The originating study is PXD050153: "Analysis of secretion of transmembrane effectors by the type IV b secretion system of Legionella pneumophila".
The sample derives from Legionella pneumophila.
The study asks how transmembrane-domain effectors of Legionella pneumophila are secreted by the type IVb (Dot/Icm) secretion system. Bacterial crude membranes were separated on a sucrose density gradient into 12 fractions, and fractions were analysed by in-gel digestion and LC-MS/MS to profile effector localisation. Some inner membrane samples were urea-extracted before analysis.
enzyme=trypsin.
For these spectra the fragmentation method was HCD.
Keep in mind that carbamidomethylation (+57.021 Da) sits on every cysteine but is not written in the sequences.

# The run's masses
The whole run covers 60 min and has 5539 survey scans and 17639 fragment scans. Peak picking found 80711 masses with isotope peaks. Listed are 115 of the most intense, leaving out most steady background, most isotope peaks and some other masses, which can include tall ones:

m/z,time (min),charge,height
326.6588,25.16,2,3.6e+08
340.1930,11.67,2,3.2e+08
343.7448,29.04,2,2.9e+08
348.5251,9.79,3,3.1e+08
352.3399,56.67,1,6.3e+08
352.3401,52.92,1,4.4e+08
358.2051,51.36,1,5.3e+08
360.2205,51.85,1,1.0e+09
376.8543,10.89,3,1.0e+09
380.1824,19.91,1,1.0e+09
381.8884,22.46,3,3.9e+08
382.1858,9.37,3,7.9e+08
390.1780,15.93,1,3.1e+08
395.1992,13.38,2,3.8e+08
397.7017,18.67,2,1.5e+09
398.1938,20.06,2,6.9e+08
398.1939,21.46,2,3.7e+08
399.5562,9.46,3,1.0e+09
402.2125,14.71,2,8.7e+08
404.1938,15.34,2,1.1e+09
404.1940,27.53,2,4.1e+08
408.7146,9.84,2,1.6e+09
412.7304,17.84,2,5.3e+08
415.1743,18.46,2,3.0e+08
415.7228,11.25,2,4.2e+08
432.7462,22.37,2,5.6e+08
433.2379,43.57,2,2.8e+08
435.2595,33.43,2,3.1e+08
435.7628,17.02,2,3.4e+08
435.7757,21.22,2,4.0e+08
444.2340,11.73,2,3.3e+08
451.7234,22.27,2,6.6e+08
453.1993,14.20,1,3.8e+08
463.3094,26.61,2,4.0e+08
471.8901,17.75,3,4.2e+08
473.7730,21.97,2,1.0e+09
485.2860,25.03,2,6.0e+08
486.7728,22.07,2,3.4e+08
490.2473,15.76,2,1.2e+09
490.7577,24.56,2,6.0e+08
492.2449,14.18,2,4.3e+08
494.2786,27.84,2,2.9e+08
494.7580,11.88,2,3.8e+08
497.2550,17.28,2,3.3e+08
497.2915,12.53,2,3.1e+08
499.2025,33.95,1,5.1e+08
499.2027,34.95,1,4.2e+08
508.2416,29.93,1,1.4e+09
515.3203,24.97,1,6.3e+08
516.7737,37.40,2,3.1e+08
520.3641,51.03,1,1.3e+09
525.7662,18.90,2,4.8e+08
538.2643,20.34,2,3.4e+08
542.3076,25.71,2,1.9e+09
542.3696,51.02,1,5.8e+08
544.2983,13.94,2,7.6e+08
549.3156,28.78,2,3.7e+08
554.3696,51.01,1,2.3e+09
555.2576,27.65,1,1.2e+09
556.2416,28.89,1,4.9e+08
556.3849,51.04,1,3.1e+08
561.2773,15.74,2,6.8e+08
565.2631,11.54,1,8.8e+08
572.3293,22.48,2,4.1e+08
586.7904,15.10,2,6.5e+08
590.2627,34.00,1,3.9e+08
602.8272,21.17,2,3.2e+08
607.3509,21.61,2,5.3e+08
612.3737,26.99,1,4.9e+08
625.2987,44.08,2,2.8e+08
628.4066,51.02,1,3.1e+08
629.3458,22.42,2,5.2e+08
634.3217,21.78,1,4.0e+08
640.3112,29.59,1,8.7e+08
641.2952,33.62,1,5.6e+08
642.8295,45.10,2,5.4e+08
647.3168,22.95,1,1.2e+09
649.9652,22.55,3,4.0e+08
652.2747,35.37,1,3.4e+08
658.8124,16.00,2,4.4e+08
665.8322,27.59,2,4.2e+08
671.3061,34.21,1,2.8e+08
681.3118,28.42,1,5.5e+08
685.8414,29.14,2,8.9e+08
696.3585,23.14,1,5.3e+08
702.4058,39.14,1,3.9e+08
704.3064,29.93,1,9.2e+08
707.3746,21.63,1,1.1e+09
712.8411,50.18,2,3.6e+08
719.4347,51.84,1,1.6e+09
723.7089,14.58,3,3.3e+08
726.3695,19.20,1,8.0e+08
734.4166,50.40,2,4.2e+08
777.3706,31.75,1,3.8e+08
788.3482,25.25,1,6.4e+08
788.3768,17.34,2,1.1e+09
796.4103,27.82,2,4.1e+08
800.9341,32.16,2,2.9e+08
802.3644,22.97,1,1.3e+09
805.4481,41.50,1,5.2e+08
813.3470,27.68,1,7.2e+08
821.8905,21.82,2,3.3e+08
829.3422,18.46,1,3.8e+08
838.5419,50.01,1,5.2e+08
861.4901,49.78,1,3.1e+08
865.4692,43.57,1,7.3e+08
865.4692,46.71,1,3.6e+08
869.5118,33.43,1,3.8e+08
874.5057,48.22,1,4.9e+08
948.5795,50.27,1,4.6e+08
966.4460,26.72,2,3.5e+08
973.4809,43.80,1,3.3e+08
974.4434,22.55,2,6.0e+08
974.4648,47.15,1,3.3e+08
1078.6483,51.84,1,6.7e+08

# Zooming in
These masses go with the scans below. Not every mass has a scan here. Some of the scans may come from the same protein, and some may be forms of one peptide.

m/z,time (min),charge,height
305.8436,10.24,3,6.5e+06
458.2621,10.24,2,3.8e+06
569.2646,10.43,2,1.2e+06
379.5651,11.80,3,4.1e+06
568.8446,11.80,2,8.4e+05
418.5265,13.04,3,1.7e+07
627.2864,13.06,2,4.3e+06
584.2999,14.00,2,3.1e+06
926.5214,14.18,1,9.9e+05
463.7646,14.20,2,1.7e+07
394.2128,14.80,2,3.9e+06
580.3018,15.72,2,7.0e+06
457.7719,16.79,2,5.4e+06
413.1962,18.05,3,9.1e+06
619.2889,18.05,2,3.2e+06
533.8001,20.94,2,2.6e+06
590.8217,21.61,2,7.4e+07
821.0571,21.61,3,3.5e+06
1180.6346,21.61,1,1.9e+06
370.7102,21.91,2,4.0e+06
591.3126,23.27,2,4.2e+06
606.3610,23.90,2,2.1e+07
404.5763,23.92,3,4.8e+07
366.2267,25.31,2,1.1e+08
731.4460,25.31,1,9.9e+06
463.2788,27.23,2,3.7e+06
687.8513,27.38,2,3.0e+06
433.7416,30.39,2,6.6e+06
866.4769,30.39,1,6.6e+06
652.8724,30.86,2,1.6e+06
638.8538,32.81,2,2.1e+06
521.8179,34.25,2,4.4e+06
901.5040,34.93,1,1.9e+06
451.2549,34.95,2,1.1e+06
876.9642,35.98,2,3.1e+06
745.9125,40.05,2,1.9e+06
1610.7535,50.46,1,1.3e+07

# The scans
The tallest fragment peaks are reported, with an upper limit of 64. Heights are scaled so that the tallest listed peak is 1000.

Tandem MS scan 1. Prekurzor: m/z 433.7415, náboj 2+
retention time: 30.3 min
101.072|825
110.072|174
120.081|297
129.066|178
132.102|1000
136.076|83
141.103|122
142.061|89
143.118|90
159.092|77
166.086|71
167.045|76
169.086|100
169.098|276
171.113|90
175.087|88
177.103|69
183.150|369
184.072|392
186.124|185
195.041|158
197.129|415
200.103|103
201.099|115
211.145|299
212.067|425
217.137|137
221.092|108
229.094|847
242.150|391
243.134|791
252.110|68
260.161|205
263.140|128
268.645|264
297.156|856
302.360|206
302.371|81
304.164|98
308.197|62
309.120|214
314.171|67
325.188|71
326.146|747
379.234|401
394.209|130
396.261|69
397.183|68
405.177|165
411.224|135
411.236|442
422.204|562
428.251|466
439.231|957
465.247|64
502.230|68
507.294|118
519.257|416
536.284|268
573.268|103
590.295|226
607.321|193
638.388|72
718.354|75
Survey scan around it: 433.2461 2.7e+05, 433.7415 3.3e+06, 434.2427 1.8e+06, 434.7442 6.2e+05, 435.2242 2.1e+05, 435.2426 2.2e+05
Potential peptides:
#1 NNPLPAQL [high]
Protein: Lipoprotein (JBJ86_06510, A0AAN5Q350)
Identified fragments: 132.102 y1; 260.161 y2; 428.251 y4; 638.388 y6; 229.094 b2; 326.146 b3; 439.231 b4; 536.284 b5; 607.321 b6; 242.150 y2-H2O; 243.134 y2-NH3; 314.171 y3-NH3; 411.224 y4-NH3; 212.067 b2-NH3; 309.120 b3-NH3; 422.204 b4-NH3; 519.257 b5-NH3; 590.295 b6-NH3; 718.354 b7-NH3; 201.099 a2; 411.236 a4; 141.103 int. PA-CO; 169.098 int. PA; 183.150 int. PL-CO; 200.103 int. AQ; 211.145 int. PL; 297.156 int. PAQ; 308.197 int. PLP; 325.188 int. NPL; 379.234 int. PLPA; 507.294 int. PLPAQ; 101.072 immonium Q

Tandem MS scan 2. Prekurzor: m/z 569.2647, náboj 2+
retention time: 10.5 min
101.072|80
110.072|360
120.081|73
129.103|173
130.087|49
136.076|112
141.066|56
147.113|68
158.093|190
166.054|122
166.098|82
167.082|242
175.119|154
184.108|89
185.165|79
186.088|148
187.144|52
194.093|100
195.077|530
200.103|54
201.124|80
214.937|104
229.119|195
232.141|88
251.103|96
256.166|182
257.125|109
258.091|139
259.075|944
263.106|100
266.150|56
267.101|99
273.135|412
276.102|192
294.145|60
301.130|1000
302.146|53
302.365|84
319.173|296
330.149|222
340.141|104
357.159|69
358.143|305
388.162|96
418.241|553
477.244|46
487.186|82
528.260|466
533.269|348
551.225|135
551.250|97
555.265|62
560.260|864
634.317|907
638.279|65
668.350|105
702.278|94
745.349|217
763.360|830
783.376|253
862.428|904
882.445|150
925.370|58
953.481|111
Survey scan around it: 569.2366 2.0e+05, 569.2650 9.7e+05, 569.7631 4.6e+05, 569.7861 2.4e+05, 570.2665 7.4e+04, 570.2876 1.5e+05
Potential peptides:
#1 QM[+15.9949]VETDVSGR [high]
Protein: Peptidoglycan D,D-transpeptidase MrdA (mrdA, A0A2S6EZ82)
Identified fragments: 175.119 y1; 232.141 y2; 319.173 y3; 418.241 y4; 533.269 y5; 634.317 y6; 763.360 y7; 862.428 y8; 276.102 b2; 158.093 y1-NH3; 302.146 y3-NH3; 745.349 y7-H2O; 258.091 b2-H2O; 259.075 b2-NH3; 357.159 b3-H2O; 358.143 b3-NH3; 487.186 b4-NH3; 702.278 b6-H2O; 101.072 a1; 560.260 p-H2O(2+); 201.124 int. VE-CO; 229.119 int. VE

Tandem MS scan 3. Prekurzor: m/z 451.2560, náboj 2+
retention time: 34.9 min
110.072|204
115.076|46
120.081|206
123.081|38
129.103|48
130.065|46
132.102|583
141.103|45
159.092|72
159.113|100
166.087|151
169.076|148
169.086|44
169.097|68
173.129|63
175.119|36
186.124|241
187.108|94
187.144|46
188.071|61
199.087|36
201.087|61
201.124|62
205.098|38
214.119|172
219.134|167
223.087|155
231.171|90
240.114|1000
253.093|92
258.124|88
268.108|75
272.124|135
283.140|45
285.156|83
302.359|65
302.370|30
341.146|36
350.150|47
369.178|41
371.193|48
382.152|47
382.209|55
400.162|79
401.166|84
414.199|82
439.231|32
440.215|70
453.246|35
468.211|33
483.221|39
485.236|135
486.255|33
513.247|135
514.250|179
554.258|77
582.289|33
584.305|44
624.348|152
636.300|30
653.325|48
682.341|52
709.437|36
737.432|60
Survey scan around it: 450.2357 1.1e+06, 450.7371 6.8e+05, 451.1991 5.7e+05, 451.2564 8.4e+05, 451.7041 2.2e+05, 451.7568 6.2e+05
Potential peptides:
#1 NVAEAVSVL [high]
Protein: HlyD family secretion protein (JBK99_11025, A0AAN5Q2W6)
Identified fragments: 132.102 y1; 231.171 y2; 214.119 b2; 285.156 b3; 414.199 b4; 485.236 b5; 584.305 b6; 468.211 b5-NH3; 653.325 b7-H2O; 186.124 a2; 272.124 int. AEA; 371.193 int. VAEA

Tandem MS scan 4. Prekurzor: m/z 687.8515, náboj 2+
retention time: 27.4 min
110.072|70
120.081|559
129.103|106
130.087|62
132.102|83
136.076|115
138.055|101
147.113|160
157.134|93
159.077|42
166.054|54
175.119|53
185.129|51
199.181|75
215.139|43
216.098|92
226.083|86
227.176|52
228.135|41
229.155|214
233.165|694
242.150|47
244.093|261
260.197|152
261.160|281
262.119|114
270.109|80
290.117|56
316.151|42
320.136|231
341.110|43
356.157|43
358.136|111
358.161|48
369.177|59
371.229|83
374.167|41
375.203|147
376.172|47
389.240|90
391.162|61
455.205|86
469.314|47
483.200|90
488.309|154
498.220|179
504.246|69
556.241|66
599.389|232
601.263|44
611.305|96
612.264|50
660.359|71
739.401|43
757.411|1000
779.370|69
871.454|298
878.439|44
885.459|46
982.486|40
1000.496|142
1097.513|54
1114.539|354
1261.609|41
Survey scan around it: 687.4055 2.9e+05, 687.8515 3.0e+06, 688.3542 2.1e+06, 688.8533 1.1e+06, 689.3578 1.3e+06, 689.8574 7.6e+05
Potential peptides:
#1 LFNENPGDVEIK [high]
Protein: Efflux transporter outer membrane subunit (JBJ86_06695, A0AAN5PG54)
Identified fragments: 147.113 y1; 260.197 y2; 389.240 y3; 488.309 y4; 660.359 y6; 757.411 y7; 871.454 y8; 1000.496 y9; 1114.539 y10; 1261.609 y11; 261.160 b2; 375.203 b3; 504.246 b4; 129.103 y1-H2O; 130.087 y1-NH3; 371.229 y3-H2O; 739.401 y7-H2O; 982.486 y9-H2O; 1097.513 y10-NH3; 601.263 b5-NH3; 233.165 a2; 216.098 int. NE-CO; 226.083 int. NE-H2O; 244.093 int. NE; 262.119 int. FN; 270.109 int. PGD; 358.136 int. NEN; 369.177 int. PGDV; 391.162 int. FNE; 498.220 int. PGDVE; 611.305 int. PGDVEI; 120.081 immonium F

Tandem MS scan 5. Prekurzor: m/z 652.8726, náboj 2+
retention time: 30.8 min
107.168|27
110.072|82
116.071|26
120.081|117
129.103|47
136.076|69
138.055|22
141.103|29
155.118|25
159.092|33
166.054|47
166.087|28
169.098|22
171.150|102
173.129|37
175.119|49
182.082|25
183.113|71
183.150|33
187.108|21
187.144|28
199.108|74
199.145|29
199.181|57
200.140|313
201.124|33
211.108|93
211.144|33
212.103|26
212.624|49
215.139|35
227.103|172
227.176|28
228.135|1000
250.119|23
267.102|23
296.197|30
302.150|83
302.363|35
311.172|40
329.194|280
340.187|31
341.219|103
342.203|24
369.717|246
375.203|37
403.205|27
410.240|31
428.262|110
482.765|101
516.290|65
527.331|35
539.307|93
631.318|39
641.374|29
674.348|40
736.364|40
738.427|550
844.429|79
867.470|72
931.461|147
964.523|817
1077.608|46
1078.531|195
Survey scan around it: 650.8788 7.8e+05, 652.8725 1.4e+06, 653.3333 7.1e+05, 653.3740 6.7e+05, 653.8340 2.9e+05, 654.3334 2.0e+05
Potential peptides:
#1 LNLPEPNVVPGR [high]
Protein: Apolipoprotein N-acyltransferase (cutE, A0A378K3L9)
Identified fragments: 175.119 y1; 329.194 y3; 428.262 y4; 527.331 y5; 641.374 y6; 738.427 y7; 369.717 y7(2+); 867.470 y8; 964.523 y9; 482.765 y9(2+); 1077.608 y10; 539.307 y10(2+); 228.135 b2; 341.219 b3; 211.108 b2-NH3; 200.140 a2; 171.150 int. VV-CO; 183.150 int. LP-CO; 199.108 int. PE-CO; 199.145 int. VV; 211.144 int. LP; 212.103 int. PN; 227.103 int. PE; 296.197 int. VVP; 311.172 int. PNV; 340.187 int. LPE; 410.240 int. PNVV

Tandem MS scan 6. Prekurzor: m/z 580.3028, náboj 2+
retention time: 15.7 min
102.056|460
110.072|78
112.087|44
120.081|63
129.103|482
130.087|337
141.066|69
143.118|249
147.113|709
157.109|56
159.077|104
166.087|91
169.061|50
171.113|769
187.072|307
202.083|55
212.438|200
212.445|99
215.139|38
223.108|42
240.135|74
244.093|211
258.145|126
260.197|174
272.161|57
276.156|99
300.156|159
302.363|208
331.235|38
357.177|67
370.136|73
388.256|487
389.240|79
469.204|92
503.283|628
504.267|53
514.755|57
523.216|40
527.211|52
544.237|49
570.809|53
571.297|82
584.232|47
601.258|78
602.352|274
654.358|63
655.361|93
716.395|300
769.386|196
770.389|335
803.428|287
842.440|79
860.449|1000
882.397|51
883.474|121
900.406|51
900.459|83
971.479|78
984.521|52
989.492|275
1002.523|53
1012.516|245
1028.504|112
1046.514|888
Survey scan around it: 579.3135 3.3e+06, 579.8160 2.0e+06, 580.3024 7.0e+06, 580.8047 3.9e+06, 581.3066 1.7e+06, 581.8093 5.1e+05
Potential peptides:
#1 LGEGSNVDGAIK [high]
Protein: Efflux transporter outer membrane subunit (JBJ86_06695, A0AAN5PG54)
Identified fragments: 147.113 y1; 260.197 y2; 331.235 y3; 388.256 y4; 503.283 y5; 602.352 y6; 716.395 y7; 803.428 y8; 860.449 y9; 989.492 y10; 1046.514 y11; 171.113 b2; 300.156 b3; 357.177 b4; 900.406 b10; 129.103 y1-H2O; 130.087 y1-NH3; 842.440 y9-H2O; 971.479 y10-H2O; 1028.504 y11-H2O; 514.755 y11-H2O(2+); 882.397 b10-H2O; 143.118 a2; 272.161 a3; 571.297 p-H2O(2+); 159.077 int. GE-CO; 169.061 int. GE-H2O; 187.072 int. GE; 202.083 int. SN; 244.093 int. GEG; 102.056 immonium E

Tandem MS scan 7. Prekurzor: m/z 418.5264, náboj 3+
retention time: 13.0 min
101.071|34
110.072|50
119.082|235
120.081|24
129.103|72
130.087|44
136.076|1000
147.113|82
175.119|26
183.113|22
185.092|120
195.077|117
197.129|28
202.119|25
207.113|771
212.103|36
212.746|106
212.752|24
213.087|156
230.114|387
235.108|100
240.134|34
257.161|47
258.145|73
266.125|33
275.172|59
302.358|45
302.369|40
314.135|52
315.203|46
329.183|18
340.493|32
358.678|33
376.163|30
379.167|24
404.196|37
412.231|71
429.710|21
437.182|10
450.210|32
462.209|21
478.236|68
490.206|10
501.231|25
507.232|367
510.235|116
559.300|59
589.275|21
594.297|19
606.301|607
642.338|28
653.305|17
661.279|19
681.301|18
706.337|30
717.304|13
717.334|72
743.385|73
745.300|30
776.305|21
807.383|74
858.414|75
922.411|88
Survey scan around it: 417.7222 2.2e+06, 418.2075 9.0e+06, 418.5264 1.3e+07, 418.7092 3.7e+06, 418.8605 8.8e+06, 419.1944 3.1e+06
Potential peptides:
#1 AYPDTM[+15.9949]FHQK [high]
Protein: Lipoprotein (JBJ86_06510, A0AAN5Q350)
Identified fragments: 147.113 y1; 275.172 y2; 412.231 y3; 559.300 y4; 706.337 y5; 807.383 y6; 404.196 y6(2+); 922.411 y7; 510.235 y8(2+); 340.493 y8(3+); 235.108 b2; 490.206 b8(2+); 129.103 y1-H2O; 130.087 y1-NH3; 257.161 y2-H2O; 258.145 y2-NH3; 642.338 y5-CH4SO; 743.385 y6-CH4SO; 858.414 y7-CH4SO; 478.236 y8-CH4SO(2+); 501.231 y8-H2O(2+); 207.113 a2; 185.092 int. PD-CO; 213.087 int. PD; 266.125 int. HQ; 314.135 int. PDT; 745.300 int. PDTM[+15.9949]FH; 101.071 immonium Q; 110.072 immonium H; 120.081 immonium F; 136.076 immonium Y

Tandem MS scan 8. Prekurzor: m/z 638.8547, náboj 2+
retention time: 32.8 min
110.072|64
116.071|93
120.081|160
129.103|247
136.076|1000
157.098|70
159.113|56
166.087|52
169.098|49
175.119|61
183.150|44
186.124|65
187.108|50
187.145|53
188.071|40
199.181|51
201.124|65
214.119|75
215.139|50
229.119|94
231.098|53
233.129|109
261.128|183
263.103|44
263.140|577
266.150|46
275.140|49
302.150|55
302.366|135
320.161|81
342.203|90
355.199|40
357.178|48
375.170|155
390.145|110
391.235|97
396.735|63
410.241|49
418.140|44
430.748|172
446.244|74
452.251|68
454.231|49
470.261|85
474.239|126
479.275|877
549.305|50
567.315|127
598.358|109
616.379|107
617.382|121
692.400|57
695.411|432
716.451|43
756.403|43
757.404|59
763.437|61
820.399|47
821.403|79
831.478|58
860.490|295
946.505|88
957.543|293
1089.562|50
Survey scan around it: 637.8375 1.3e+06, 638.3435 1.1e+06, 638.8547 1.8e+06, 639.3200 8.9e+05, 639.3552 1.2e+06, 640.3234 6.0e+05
Potential peptides:
#1 GVYPPASTIKPF [high]
Protein: Peptidoglycan D,D-transpeptidase MrdA (mrdA, A0A2S6EZ82)
Identified fragments: 166.087 y1; 263.140 y2; 391.235 y3; 692.400 y6; 763.437 y7; 860.490 y8; 430.748 y8(2+); 957.543 y9; 479.275 y9(2+); 157.098 b2; 320.161 b3; 302.150 b3-H2O; 129.103 a2; 169.098 int. PA; 187.145 int. TI-CO; 215.139 int. TI; 266.150 int. PPA; 357.178 int. PAST; 454.231 int. PPAST; 470.261 int. PASTI; 567.315 int. PPASTI; 598.358 int. PASTIK; 120.081 immonium F; 136.076 immonium Y

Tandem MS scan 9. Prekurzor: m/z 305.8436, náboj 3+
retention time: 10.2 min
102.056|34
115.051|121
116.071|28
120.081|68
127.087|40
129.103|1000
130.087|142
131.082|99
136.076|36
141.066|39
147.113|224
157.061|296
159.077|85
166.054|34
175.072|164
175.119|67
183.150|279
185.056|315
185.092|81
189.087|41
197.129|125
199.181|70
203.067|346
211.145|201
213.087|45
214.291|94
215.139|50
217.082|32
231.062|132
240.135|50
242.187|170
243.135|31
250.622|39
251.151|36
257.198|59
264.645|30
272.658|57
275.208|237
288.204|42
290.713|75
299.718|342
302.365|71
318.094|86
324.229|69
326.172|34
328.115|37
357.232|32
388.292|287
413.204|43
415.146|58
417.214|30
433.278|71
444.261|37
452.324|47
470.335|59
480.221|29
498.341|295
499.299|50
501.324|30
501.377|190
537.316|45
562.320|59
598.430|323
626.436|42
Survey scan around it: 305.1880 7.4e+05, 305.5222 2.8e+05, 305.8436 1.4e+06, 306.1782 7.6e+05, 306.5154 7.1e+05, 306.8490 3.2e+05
Potential peptides:
#1 SDDPIIKK [high]
Protein: Lipoprotein (JBJ86_06510, A0AAN5Q350)
Identified fragments: 147.113 y1; 275.208 y2; 388.292 y3; 501.377 y4; 598.430 y5; 299.718 y5(2+); 357.232 y6(2+); 203.067 b2; 318.094 b3; 415.146 b4; 129.103 y1-H2O; 130.087 y1-NH3; 257.198 y2-H2O; 185.056 b2-H2O; 175.072 a2; 324.229 int. PII; 326.172 int. DPI; 328.115 int. DDP; 452.324 int. PIIK

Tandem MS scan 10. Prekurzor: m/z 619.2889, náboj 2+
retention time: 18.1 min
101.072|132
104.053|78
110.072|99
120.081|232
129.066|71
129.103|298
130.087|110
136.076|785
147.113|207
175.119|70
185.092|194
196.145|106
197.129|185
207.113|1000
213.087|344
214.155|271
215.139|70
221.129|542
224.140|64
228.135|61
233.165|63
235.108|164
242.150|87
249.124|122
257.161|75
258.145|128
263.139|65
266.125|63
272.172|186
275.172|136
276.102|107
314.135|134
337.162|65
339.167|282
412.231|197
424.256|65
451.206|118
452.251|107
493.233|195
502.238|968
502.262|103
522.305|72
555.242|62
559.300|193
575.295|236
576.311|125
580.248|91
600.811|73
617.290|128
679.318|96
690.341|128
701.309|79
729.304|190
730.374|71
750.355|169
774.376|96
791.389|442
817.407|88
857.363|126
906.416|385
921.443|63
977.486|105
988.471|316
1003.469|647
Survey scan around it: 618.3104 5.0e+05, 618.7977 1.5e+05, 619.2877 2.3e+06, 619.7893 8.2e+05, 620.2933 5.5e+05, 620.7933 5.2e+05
Compared with scan 7, this peptide measures about 15.99 Da lighter. Shared peaks include that scan's b2, y1, y2, y3 and y4. Shifted by that mass, divided by the ion's charge: scan 7's y5 to 690.341, y6 to 791.389, y7 to 906.416, y8(2+) to 502.238.
Potential peptides:
#1 AYPDTMFHQK [high]
Protein: Lipoprotein (JBJ86_06510, A0AAN5Q350)
Identified fragments: 147.113 y1; 275.172 y2; 412.231 y3; 559.300 y4; 690.341 y5; 791.389 y6; 906.416 y7; 1003.469 y8; 502.238 y8(2+); 235.108 b2; 129.103 y1-H2O; 130.087 y1-NH3; 257.161 y2-H2O; 258.145 y2-NH3; 337.162 y5-NH3(2+); 493.233 y8-H2O(2+); 207.113 a2; 185.092 int. PD-CO; 213.087 int. PD; 266.125 int. HQ; 314.135 int. PDT; 729.304 int. PDTMFH; 101.072 immonium Q; 104.053 immonium M; 110.072 immonium H; 120.081 immonium F; 136.076 immonium Y

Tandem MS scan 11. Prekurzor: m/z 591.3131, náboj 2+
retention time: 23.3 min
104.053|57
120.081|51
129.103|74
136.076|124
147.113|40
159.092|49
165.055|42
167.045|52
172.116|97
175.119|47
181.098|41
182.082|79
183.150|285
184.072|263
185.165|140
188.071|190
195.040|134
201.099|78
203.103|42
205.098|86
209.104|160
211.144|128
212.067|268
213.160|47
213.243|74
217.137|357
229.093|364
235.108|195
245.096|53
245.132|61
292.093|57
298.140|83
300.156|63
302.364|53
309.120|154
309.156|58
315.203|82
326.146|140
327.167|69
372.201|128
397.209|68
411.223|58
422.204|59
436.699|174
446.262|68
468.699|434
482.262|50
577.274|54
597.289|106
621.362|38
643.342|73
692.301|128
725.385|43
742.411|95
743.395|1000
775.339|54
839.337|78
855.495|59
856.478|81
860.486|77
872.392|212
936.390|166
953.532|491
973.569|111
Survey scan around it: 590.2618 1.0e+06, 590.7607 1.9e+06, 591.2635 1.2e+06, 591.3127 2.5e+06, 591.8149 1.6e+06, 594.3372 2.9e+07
Potential peptides:
#1 NNPLPAELADK [high]
Protein: Lipoprotein (JBJ86_06510, A0AAN5Q350) (or a close relative)
Identified fragments: 147.113 y1; 446.262 y4; 743.395 y7; 372.201 y7(2+); 856.478 y8; 953.532 y9; 229.093 b2; 326.146 b3; 129.103 y1-H2O; 725.385 y7-H2O; 212.067 b2-NH3; 309.120 b3-NH3; 422.204 b4-NH3; 201.099 a2; 298.140 int. PAE; 300.156 int. LAD; 411.223 int. LPAE; 482.262 int. PAELA; 597.289 int. PAELAD; 621.362 int. PLPAEL

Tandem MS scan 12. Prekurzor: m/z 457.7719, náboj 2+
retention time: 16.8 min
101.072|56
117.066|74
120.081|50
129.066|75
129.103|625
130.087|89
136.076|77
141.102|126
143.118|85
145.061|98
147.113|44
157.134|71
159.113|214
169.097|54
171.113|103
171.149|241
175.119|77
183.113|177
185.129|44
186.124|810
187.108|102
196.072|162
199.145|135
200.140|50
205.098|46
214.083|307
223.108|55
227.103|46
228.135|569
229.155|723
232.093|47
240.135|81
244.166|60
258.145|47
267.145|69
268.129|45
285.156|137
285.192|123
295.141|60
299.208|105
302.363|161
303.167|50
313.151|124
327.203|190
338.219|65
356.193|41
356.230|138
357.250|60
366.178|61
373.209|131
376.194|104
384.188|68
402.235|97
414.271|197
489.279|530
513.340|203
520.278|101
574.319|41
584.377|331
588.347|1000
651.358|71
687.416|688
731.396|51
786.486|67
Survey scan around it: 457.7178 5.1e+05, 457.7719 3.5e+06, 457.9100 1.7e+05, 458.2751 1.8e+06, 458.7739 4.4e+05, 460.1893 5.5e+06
Potential peptides:
#1 GAVVVINSR [fairly high]
Protein: Peptidoglycan D,D-transpeptidase MrdA (mrdA, A0A2S6EZ82)
Identified fragments: 175.119 y1; 376.194 y3; 489.279 y4; 588.347 y5; 687.416 y6; 786.486 y7; 129.066 b2; 228.135 b3; 327.203 b4; 101.072 a2; 200.140 a3; 299.208 a4

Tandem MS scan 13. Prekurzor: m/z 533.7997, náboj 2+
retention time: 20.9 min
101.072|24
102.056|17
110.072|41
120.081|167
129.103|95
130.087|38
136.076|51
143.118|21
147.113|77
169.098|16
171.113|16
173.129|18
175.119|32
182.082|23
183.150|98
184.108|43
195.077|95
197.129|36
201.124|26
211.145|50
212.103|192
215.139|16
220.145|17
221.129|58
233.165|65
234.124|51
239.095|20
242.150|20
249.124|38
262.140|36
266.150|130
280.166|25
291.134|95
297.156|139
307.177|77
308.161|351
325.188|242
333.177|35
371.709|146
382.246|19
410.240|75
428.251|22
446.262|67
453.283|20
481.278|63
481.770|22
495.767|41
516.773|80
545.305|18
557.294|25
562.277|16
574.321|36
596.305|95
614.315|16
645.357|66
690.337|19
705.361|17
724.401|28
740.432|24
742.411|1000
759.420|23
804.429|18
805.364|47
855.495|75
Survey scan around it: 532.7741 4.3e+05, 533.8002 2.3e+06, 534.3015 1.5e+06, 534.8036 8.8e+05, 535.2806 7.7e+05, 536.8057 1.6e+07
Potential peptides:
#1 NPLPAQLADK [high]
Protein: Lipoprotein (JBJ86_06510, A0AAN5Q350)
Identified fragments: 147.113 y1; 262.140 y2; 333.177 y3; 446.262 y4; 574.321 y5; 645.357 y6; 742.411 y7; 371.709 y7(2+); 855.495 y8; 428.251 y8(2+); 212.103 b2; 325.188 b3; 129.103 y1-H2O; 130.087 y1-NH3; 557.294 y5-NH3; 724.401 y7-H2O; 195.077 b2-NH3; 307.177 b3-H2O; 308.161 b3-NH3; 184.108 a2; 169.098 int. PA; 183.150 int. PL-CO; 211.145 int. PL; 242.150 int. QL; 297.156 int. PAQ; 410.240 int. LPAQ; 481.278 int. PAQLA; 596.305 int. PAQLAD; 101.072 immonium Q

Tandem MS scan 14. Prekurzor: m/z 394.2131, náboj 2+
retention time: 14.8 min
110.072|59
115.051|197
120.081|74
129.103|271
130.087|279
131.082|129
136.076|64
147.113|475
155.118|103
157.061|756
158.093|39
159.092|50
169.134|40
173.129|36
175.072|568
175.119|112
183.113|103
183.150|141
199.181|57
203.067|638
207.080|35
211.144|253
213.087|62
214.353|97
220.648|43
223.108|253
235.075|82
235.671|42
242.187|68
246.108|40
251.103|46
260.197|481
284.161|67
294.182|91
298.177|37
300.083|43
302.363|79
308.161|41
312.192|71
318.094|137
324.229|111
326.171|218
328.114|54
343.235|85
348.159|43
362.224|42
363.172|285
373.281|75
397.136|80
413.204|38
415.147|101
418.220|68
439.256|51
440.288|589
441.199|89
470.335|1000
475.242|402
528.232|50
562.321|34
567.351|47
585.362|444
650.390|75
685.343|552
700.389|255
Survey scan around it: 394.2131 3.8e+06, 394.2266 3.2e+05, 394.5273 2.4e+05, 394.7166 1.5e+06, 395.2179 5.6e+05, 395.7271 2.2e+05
Against scan 9, this peptide measures about 128.10 Da lighter. Shared peaks include that scan's b2, b3, b4 and y1. Shifted by that mass, divided by the ion's charge: that scan's y3 to 260.197 (y2 here), y4 to 373.281 (y3 here), y5 to 470.335 (y4 here), y5(2+) to 235.671 (y4(2+) here).
Potential peptides:
#1 SDDPIIK [high]
Protein: Lipoprotein (JBJ86_06510, A0AAN5Q350)
Identified fragments: 147.113 y1; 260.197 y2; 373.281 y3; 470.335 y4; 235.671 y4(2+); 585.362 y5; 700.389 y6; 203.067 b2; 318.094 b3; 415.147 b4; 528.232 b5; 129.103 y1-H2O; 130.087 y1-NH3; 242.187 y2-H2O; 567.351 y5-H2O; 300.083 b3-H2O; 397.136 b4-H2O; 175.072 a2; 183.150 int. PI-CO; 211.144 int. PI; 213.087 int. DP; 324.229 int. PII; 326.171 int. DPI; 328.114 int. DDP; 439.256 int. DPII; 441.199 int. DDPI

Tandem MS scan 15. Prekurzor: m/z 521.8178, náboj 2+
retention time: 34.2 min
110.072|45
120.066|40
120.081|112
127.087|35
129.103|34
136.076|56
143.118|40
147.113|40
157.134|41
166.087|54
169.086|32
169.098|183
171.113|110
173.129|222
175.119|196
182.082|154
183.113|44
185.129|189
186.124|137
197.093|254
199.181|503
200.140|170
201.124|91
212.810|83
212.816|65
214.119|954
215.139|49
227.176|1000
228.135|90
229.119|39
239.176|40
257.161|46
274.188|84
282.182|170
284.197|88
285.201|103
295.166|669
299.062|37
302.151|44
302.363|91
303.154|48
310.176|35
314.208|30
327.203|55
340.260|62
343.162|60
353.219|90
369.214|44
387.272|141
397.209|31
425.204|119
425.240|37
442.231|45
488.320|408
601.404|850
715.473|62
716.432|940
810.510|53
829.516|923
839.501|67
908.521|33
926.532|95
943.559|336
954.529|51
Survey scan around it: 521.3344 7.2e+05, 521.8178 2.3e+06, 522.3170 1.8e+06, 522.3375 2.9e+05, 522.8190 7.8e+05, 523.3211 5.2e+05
Potential peptides:
#1 VNLDLTIVR [high]
Protein: HlyD family secretion protein (JBK99_11025, A0AAN5Q2W6)
Identified fragments: 175.119 y1; 274.188 y2; 387.272 y3; 488.320 y4; 601.404 y5; 716.432 y6; 829.516 y7; 943.559 y8; 214.119 b2; 327.203 b3; 442.231 b4; 257.161 y2-NH3; 926.532 y8-NH3; 197.093 b2-NH3; 310.176 b3-NH3; 425.204 b4-NH3; 186.124 a2; 200.140 int. NL-CO; 201.124 int. LD-CO; 215.139 int. LT; 228.135 int. NL; 229.119 int. LD; 314.208 int. TIV; 343.162 int. NLD

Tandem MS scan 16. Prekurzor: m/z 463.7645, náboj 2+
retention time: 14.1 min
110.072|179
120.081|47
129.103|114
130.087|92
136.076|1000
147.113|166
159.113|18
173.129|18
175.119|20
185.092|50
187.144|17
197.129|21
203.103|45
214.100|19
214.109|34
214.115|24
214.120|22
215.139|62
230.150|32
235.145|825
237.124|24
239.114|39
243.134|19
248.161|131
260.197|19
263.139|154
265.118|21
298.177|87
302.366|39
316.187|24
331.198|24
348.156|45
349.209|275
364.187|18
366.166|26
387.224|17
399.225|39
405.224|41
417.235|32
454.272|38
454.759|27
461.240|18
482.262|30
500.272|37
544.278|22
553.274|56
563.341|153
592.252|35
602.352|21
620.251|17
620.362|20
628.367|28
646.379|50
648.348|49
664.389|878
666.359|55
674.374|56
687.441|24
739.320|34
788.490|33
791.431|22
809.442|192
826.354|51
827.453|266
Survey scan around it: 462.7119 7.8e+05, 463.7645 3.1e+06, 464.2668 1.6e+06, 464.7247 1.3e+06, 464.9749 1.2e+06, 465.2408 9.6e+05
Potential peptides:
#1 VYTTITTK [high]
Protein: Lipoprotein (JBJ86_06510, A0AAN5Q350)
Identified fragments: 147.113 y1; 248.161 y2; 349.209 y3; 563.341 y5; 664.389 y6; 827.453 y7; 263.139 b2; 364.187 b3; 129.103 y1-H2O; 130.087 y1-NH3; 230.150 y2-H2O; 331.198 y3-H2O; 646.379 y6-H2O; 809.442 y7-H2O; 405.224 y7-H2O(2+); 235.145 a2; 454.759 p-H2O(2+); 185.092 int. TT-H2O; 187.144 int. TI-CO; 197.129 int. TI-H2O; 203.103 int. TT; 215.139 int. TI; 237.124 int. YT-CO; 265.118 int. YT; 298.177 int. TTI-H2O; 316.187 int. TTI; 348.156 int. YTT-H2O; 366.166 int. YTT; 417.235 int. TTIT; 136.076 immonium Y

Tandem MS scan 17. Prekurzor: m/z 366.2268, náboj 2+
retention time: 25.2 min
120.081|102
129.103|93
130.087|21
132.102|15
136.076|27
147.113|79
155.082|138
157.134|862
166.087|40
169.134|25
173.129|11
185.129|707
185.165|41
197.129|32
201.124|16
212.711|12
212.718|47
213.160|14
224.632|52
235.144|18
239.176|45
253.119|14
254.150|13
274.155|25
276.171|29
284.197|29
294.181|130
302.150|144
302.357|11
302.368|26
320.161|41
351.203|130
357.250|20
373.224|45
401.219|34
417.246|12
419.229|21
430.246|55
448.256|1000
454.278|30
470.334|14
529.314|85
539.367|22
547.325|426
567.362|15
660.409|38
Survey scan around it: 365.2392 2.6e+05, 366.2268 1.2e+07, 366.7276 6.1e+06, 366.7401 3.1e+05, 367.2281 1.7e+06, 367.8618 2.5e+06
Potential peptides:
#1 ALVPGFK [high]
Protein: Lipoprotein (JBJ86_06510, A0AAN5Q350)
Identified fragments: 147.113 y1; 294.181 y2; 351.203 y3; 448.256 y4; 224.632 y4(2+); 547.325 y5; 660.409 y6; 185.129 b2; 284.197 b3; 129.103 y1-H2O; 130.087 y1-NH3; 276.171 y2-H2O; 430.246 y4-H2O; 157.134 a2; 155.082 int. PG; 169.134 int. VP-CO; 185.165 int. LV-CO; 197.129 int. VP; 213.160 int. LV; 254.150 int. VPG; 302.150 int. PGF; 401.219 int. VPGF; 120.081 immonium F

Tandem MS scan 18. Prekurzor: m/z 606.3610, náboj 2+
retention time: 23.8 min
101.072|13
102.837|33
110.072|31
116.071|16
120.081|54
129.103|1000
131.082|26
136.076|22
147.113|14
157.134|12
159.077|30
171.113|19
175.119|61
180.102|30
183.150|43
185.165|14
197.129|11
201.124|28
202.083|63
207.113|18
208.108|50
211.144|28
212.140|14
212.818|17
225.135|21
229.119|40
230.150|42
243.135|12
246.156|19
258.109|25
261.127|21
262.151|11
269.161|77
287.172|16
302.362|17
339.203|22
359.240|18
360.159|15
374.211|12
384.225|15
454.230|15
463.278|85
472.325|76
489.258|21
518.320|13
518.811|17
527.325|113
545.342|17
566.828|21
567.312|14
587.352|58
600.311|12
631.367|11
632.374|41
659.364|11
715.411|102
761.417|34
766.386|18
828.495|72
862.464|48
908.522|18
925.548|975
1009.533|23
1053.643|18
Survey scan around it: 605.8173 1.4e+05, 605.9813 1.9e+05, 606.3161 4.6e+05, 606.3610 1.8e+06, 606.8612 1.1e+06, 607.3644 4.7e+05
Potential peptides:
#1 GTKPLQDLIAR [high]
Protein: Lipoprotein (JBJ86_06510, A0AAN5Q350)
Identified fragments: 175.119 y1; 246.156 y2; 359.240 y3; 472.325 y4; 587.352 y5; 715.411 y6; 828.495 y7; 925.548 y8; 463.278 y8(2+); 1053.643 y9; 527.325 y9(2+); 159.077 b2; 287.172 b3; 384.225 b4; 908.522 y8-NH3; 518.320 y9-H2O(2+); 518.811 y9-NH3(2+); 269.161 b3-H2O; 131.082 a2; 183.150 int. PL-CO; 201.124 int. DL-CO; 211.144 int. PL; 212.140 int. TK-H2O; 229.119 int. DL; 230.150 int. TK; 339.203 int. PLQ; 454.230 int. PLQD; 567.312 int. PLQDL; 101.072 immonium Q

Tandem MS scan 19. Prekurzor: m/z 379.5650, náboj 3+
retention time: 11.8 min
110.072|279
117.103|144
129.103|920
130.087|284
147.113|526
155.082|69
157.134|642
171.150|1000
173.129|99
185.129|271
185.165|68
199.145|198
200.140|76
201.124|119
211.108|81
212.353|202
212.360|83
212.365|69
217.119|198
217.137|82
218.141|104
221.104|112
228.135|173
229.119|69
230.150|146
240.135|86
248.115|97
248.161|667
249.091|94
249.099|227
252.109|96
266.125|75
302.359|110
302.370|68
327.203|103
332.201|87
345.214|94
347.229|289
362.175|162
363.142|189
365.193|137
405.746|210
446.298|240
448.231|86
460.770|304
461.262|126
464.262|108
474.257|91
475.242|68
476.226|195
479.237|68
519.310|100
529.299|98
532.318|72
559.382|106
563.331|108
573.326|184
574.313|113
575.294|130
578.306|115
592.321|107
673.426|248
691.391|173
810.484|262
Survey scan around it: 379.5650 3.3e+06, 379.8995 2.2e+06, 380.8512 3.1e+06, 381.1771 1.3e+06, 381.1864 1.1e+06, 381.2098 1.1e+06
Potential peptides:
#1 VVQHNIVVTK [high]
Protein: Efflux transporter outer membrane subunit (JBJ86_06695, A0AAN5PG54)
Identified fragments: 147.113 y1; 248.161 y2; 347.229 y3; 446.298 y4; 559.382 y5; 673.426 y6; 810.484 y7; 405.746 y7(2+); 519.310 y9(2+); 199.145 b2; 327.203 b3; 464.262 b4; 578.306 b5; 691.391 b6; 129.103 y1-H2O; 130.087 y1-NH3; 230.150 y2-H2O; 460.770 y8-H2O(2+); 461.262 y8-NH3(2+); 171.150 a2; 173.129 int. VT-CO; 200.140 int. VQ-CO; 201.124 int. VT; 228.135 int. VQ; 252.109 int. HN; 266.125 int. QH; 365.193 int. VQH; 479.237 int. VQHN; 110.072 immonium H

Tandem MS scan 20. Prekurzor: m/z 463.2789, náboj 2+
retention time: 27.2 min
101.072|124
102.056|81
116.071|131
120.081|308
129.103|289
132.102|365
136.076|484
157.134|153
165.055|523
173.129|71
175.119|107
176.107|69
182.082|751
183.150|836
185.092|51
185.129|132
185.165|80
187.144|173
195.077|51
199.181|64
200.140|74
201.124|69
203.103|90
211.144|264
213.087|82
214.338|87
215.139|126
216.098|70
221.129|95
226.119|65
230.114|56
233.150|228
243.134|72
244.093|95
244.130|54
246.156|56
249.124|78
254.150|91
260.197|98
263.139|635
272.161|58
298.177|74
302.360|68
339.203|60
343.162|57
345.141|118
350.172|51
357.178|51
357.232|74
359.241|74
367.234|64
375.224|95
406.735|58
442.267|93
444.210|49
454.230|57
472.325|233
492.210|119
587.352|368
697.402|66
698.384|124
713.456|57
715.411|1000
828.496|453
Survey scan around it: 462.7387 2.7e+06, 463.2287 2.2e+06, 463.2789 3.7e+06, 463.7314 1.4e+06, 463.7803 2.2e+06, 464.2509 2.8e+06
Compared with scan 18, the neutral mass is about 286.16 Da lighter. Shared peaks include scan 18's y1, y2, y3, y4, y5, y6 and y7.
Potential peptides:
#1 PLQDLIAR [high]
Protein: Lipoprotein (JBJ86_06510, A0AAN5Q350)
Identified fragments: 175.119 y1; 246.156 y2; 359.241 y3; 472.325 y4; 587.352 y5; 715.411 y6; 828.496 y7; 211.144 b2; 339.203 b3; 454.230 b4; 697.402 y6-H2O; 698.384 y6-NH3; 183.150 a2; 357.178 int. LQD; 101.072 immonium Q

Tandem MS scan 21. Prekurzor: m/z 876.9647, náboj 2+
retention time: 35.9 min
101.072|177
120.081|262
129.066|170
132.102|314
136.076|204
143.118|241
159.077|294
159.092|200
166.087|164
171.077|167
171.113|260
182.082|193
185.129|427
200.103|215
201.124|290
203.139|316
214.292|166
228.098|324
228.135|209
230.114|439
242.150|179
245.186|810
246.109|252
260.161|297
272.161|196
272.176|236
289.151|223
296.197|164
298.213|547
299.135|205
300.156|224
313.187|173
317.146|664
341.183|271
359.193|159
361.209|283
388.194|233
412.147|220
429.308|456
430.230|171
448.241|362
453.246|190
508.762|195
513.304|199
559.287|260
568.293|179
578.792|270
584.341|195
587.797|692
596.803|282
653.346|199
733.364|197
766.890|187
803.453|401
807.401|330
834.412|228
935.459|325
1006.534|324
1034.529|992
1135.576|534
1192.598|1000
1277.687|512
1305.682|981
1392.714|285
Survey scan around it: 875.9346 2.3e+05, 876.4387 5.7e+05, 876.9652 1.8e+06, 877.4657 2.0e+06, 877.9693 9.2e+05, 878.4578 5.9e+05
Potential peptides:
#1 SGSRPTFTTVTGISTGAL [high]
Protein: Lipoprotein (JBJ86_06510, A0AAN5Q350)
Identified fragments: 132.102 y1; 203.139 y2; 260.161 y3; 361.209 y4; 448.241 y5; 388.194 b4; 733.364 b7; 834.412 b8; 935.459 b9; 1034.529 b10; 1135.576 b11; 568.293 b11(2+); 1192.598 b12; 596.803 b12(2+); 1305.682 b13; 653.346 b13(2+); 1392.714 b14; 185.129 y2-H2O; 242.150 y3-H2O; 430.230 y5-H2O; 508.762 b10-H2O(2+); 559.287 b11-H2O(2+); 587.797 b12-H2O(2+); 766.890 b16-H2O(2+); 1006.534 a10; 1277.687 a13; 101.072 int. GA-CO; 129.066 int. GA; 143.118 int. GI-CO; 159.077 int. TG; 171.113 int. GI; 201.124 int. TV; 228.098 int. STG-H2O; 230.114 int. TGA; 246.109 int. STG; 272.161 int. TGI; 317.146 int. STGA; 359.193 int. TVTG; 120.081 immonium F

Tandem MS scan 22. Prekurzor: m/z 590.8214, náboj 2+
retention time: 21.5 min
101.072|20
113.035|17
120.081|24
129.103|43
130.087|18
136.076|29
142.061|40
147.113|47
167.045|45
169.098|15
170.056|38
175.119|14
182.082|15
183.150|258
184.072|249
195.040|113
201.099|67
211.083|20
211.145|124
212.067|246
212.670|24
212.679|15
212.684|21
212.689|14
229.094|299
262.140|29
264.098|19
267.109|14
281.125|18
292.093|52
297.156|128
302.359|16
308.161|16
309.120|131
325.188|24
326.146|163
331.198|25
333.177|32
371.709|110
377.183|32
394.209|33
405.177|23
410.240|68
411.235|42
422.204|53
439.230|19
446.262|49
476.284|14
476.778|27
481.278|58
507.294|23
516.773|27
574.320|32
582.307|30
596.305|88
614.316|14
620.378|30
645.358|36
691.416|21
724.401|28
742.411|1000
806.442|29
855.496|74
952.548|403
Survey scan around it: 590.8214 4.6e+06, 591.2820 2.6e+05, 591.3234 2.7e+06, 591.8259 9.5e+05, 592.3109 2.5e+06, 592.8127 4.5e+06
Compared with scan 13, the neutral mass is about 114.04 Da heavier. The peaks in common include that scan's y2, y3, y4, y5, y6, y7, y7(2+) and y8. Moved by the same mass: that scan's b2 to 326.146 (b3 here), b3 to 439.230 (b4 here).
Potential peptides:
#1 NNPLPAQLADK [high]
Protein: Lipoprotein (JBJ86_06510, A0AAN5Q350)
Identified fragments: 147.113 y1; 262.140 y2; 333.177 y3; 446.262 y4; 574.320 y5; 645.358 y6; 742.411 y7; 371.709 y7(2+); 855.496 y8; 952.548 y9; 476.778 y9(2+); 229.094 b2; 326.146 b3; 439.230 b4; 129.103 y1-H2O; 130.087 y1-NH3; 724.401 y7-H2O; 211.083 b2-H2O; 212.067 b2-NH3; 309.120 b3-NH3; 422.204 b4-NH3; 201.099 a2; 411.235 a4; 582.307 p-NH3(2+); 169.098 int. PA; 183.150 int. PL-CO; 211.145 int. PL; 297.156 int. PAQ; 325.188 int. NPL; 410.240 int. LPAQ; 481.278 int. PAQLA; 507.294 int. PLPAQ; 596.305 int. PAQLAD; 620.378 int. PLPAQL; 101.072 immonium Q

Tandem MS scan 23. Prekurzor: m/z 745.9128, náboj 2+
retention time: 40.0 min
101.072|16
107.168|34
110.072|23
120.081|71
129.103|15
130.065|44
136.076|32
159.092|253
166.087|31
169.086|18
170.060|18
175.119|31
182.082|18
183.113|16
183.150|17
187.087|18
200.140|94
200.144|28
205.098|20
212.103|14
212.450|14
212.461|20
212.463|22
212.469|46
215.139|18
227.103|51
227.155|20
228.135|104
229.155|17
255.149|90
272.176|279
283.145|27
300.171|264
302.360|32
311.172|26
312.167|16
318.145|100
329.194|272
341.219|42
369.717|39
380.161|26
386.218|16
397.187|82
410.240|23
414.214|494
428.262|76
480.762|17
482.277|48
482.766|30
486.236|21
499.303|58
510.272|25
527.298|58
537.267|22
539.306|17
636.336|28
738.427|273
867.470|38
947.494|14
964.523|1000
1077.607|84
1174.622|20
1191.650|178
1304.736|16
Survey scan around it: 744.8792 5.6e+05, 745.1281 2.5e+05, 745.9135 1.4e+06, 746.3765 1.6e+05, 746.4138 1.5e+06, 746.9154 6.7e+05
Against scan 5, the neutral mass is about 186.08 Da heavier. The peaks in common include scan 5's y4, y7, y7(2+), y8, y9, y9(2+), y10 and y10(2+). Shifted by that mass: scan 5's b2 to 414.214 (b3 here), b3 to 527.298 (b4 here).
Potential peptides:
#1 WLNLPEPNVVPGR [high]
Protein: Apolipoprotein N-acyltransferase (cutE, A0A378K3L9)
Identified fragments: 175.119 y1; 329.194 y3; 428.262 y4; 738.427 y7; 369.717 y7(2+); 867.470 y8; 964.523 y9; 482.766 y9(2+); 1077.607 y10; 539.306 y10(2+); 1191.650 y11; 1304.736 y12; 300.171 b2; 414.214 b3; 527.298 b4; 312.167 y3-NH3; 947.494 y9-NH3; 1174.622 y11-NH3; 397.187 b3-NH3; 510.272 b4-NH3; 272.176 a2; 386.218 a3; 499.303 a4; 200.140 int. LN-CO; 212.103 int. PN; 227.103 int. PE; 228.135 int. LN; 311.172 int. PNV; 341.219 int. LNL; 410.240 int. PNVV; 537.267 int. PEPNV; 636.336 int. PEPNVV; 159.092 immonium W

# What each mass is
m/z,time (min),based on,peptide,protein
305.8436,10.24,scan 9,SDDPIIKK,Lipoprotein (A0AAN5Q350)
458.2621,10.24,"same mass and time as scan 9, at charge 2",SDDPIIKK,Lipoprotein (A0AAN5Q350)
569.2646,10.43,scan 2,QM[+15.9949]VETDVSGR,mrdA
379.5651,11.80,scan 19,VVQHNIVVTK,Efflux transporter outer membrane subunit (A0AAN5PG54)
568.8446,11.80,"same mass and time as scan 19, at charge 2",VVQHNIVVTK,Efflux transporter outer membrane subunit (A0AAN5PG54)
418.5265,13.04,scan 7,AYPDTM[+15.9949]FHQK,Lipoprotein (A0AAN5Q350)
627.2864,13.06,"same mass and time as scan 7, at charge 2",AYPDTM[+15.9949]FHQK,Lipoprotein (A0AAN5Q350)
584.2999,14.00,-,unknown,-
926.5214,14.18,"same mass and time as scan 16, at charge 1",VYTTITTK,Lipoprotein (A0AAN5Q350)
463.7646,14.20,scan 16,VYTTITTK,Lipoprotein (A0AAN5Q350)
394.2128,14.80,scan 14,SDDPIIK,Lipoprotein (A0AAN5Q350)
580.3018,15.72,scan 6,LGEGSNVDGAIK,Efflux transporter outer membrane subunit (A0AAN5PG54)
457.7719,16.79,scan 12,GAVVVINSR,mrdA
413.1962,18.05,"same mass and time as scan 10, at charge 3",AYPDTMFHQK,Lipoprotein (A0AAN5Q350)
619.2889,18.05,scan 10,AYPDTMFHQK,Lipoprotein (A0AAN5Q350)
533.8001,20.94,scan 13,NPLPAQLADK,Lipoprotein (A0AAN5Q350)
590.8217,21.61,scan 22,NNPLPAQLADK,Lipoprotein (A0AAN5Q350)
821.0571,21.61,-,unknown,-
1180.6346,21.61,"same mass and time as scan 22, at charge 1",NNPLPAQLADK,Lipoprotein (A0AAN5Q350)
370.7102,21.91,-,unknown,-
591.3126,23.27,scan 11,NNPLPAELADK,Lipoprotein (A0AAN5Q350) (or a close relative)
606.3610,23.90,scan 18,GTKPLQDLIAR,Lipoprotein (A0AAN5Q350)
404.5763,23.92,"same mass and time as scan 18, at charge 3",GTKPLQDLIAR,Lipoprotein (A0AAN5Q350)
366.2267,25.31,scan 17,ALVPGFK,Lipoprotein (A0AAN5Q350)
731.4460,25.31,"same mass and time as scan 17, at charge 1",ALVPGFK,Lipoprotein (A0AAN5Q350)
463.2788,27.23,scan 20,PLQDLIAR,Lipoprotein (A0AAN5Q350)
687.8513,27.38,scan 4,LFNENPGDVEIK,Efflux transporter outer membrane subunit (A0AAN5PG54)
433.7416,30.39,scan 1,NNPLPAQL,Lipoprotein (A0AAN5Q350)
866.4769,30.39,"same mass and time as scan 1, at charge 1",NNPLPAQL,Lipoprotein (A0AAN5Q350)
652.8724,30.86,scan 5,LNLPEPNVVPGR,cutE
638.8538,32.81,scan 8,GVYPPASTIKPF,mrdA
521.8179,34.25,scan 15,VNLDLTIVR,HlyD family secretion protein (A0AAN5Q2W6)
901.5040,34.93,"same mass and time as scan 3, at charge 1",NVAEAVSVL,HlyD family secretion protein (A0AAN5Q2W6)
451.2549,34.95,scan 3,NVAEAVSVL,HlyD family secretion protein (A0AAN5Q2W6)
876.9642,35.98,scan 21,SGSRPTFTTVTGISTGAL,Lipoprotein (A0AAN5Q350)
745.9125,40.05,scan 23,WLNLPEPNVVPGR,cutE
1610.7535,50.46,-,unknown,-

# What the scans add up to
- Scans 1, 7, 9, 10, 11, 13, 14, 16, 17, 18, 20, 21 and 22: 12 peptides of Lipoprotein (JBJ86_06510, A0AAN5Q350). These scans cover residues 22-39, 48-55, 67-76, 104-121, 139-146 and 167-177 of its 401 residues. 1 of the peptides could also come from a close relative.
- Scans 2, 8 and 12: 3 peptides of Peptidoglycan D,D-transpeptidase MrdA (mrdA, A0A2S6EZ82). These scans cover residues 231-240, 277-285 and 330-341 of its 626 residues.
- Scans 3 and 15: 2 peptides of HlyD family secretion protein (JBK99_11025, A0AAN5Q2W6). These scans cover residues 159-167 and 216-224 of its 357 residues.
- Scans 4, 6 and 19: 3 peptides of Efflux transporter outer membrane subunit (JBJ86_06695, A0AAN5PG54). These scans cover residues 225-234, 240-251 and 309-320 of its 448 residues.
- Scans 5 and 23: 2 peptides of Apolipoprotein N-acyltransferase (cutE, A0A378K3L9). These scans cover residues 356-368 of its 511 residues.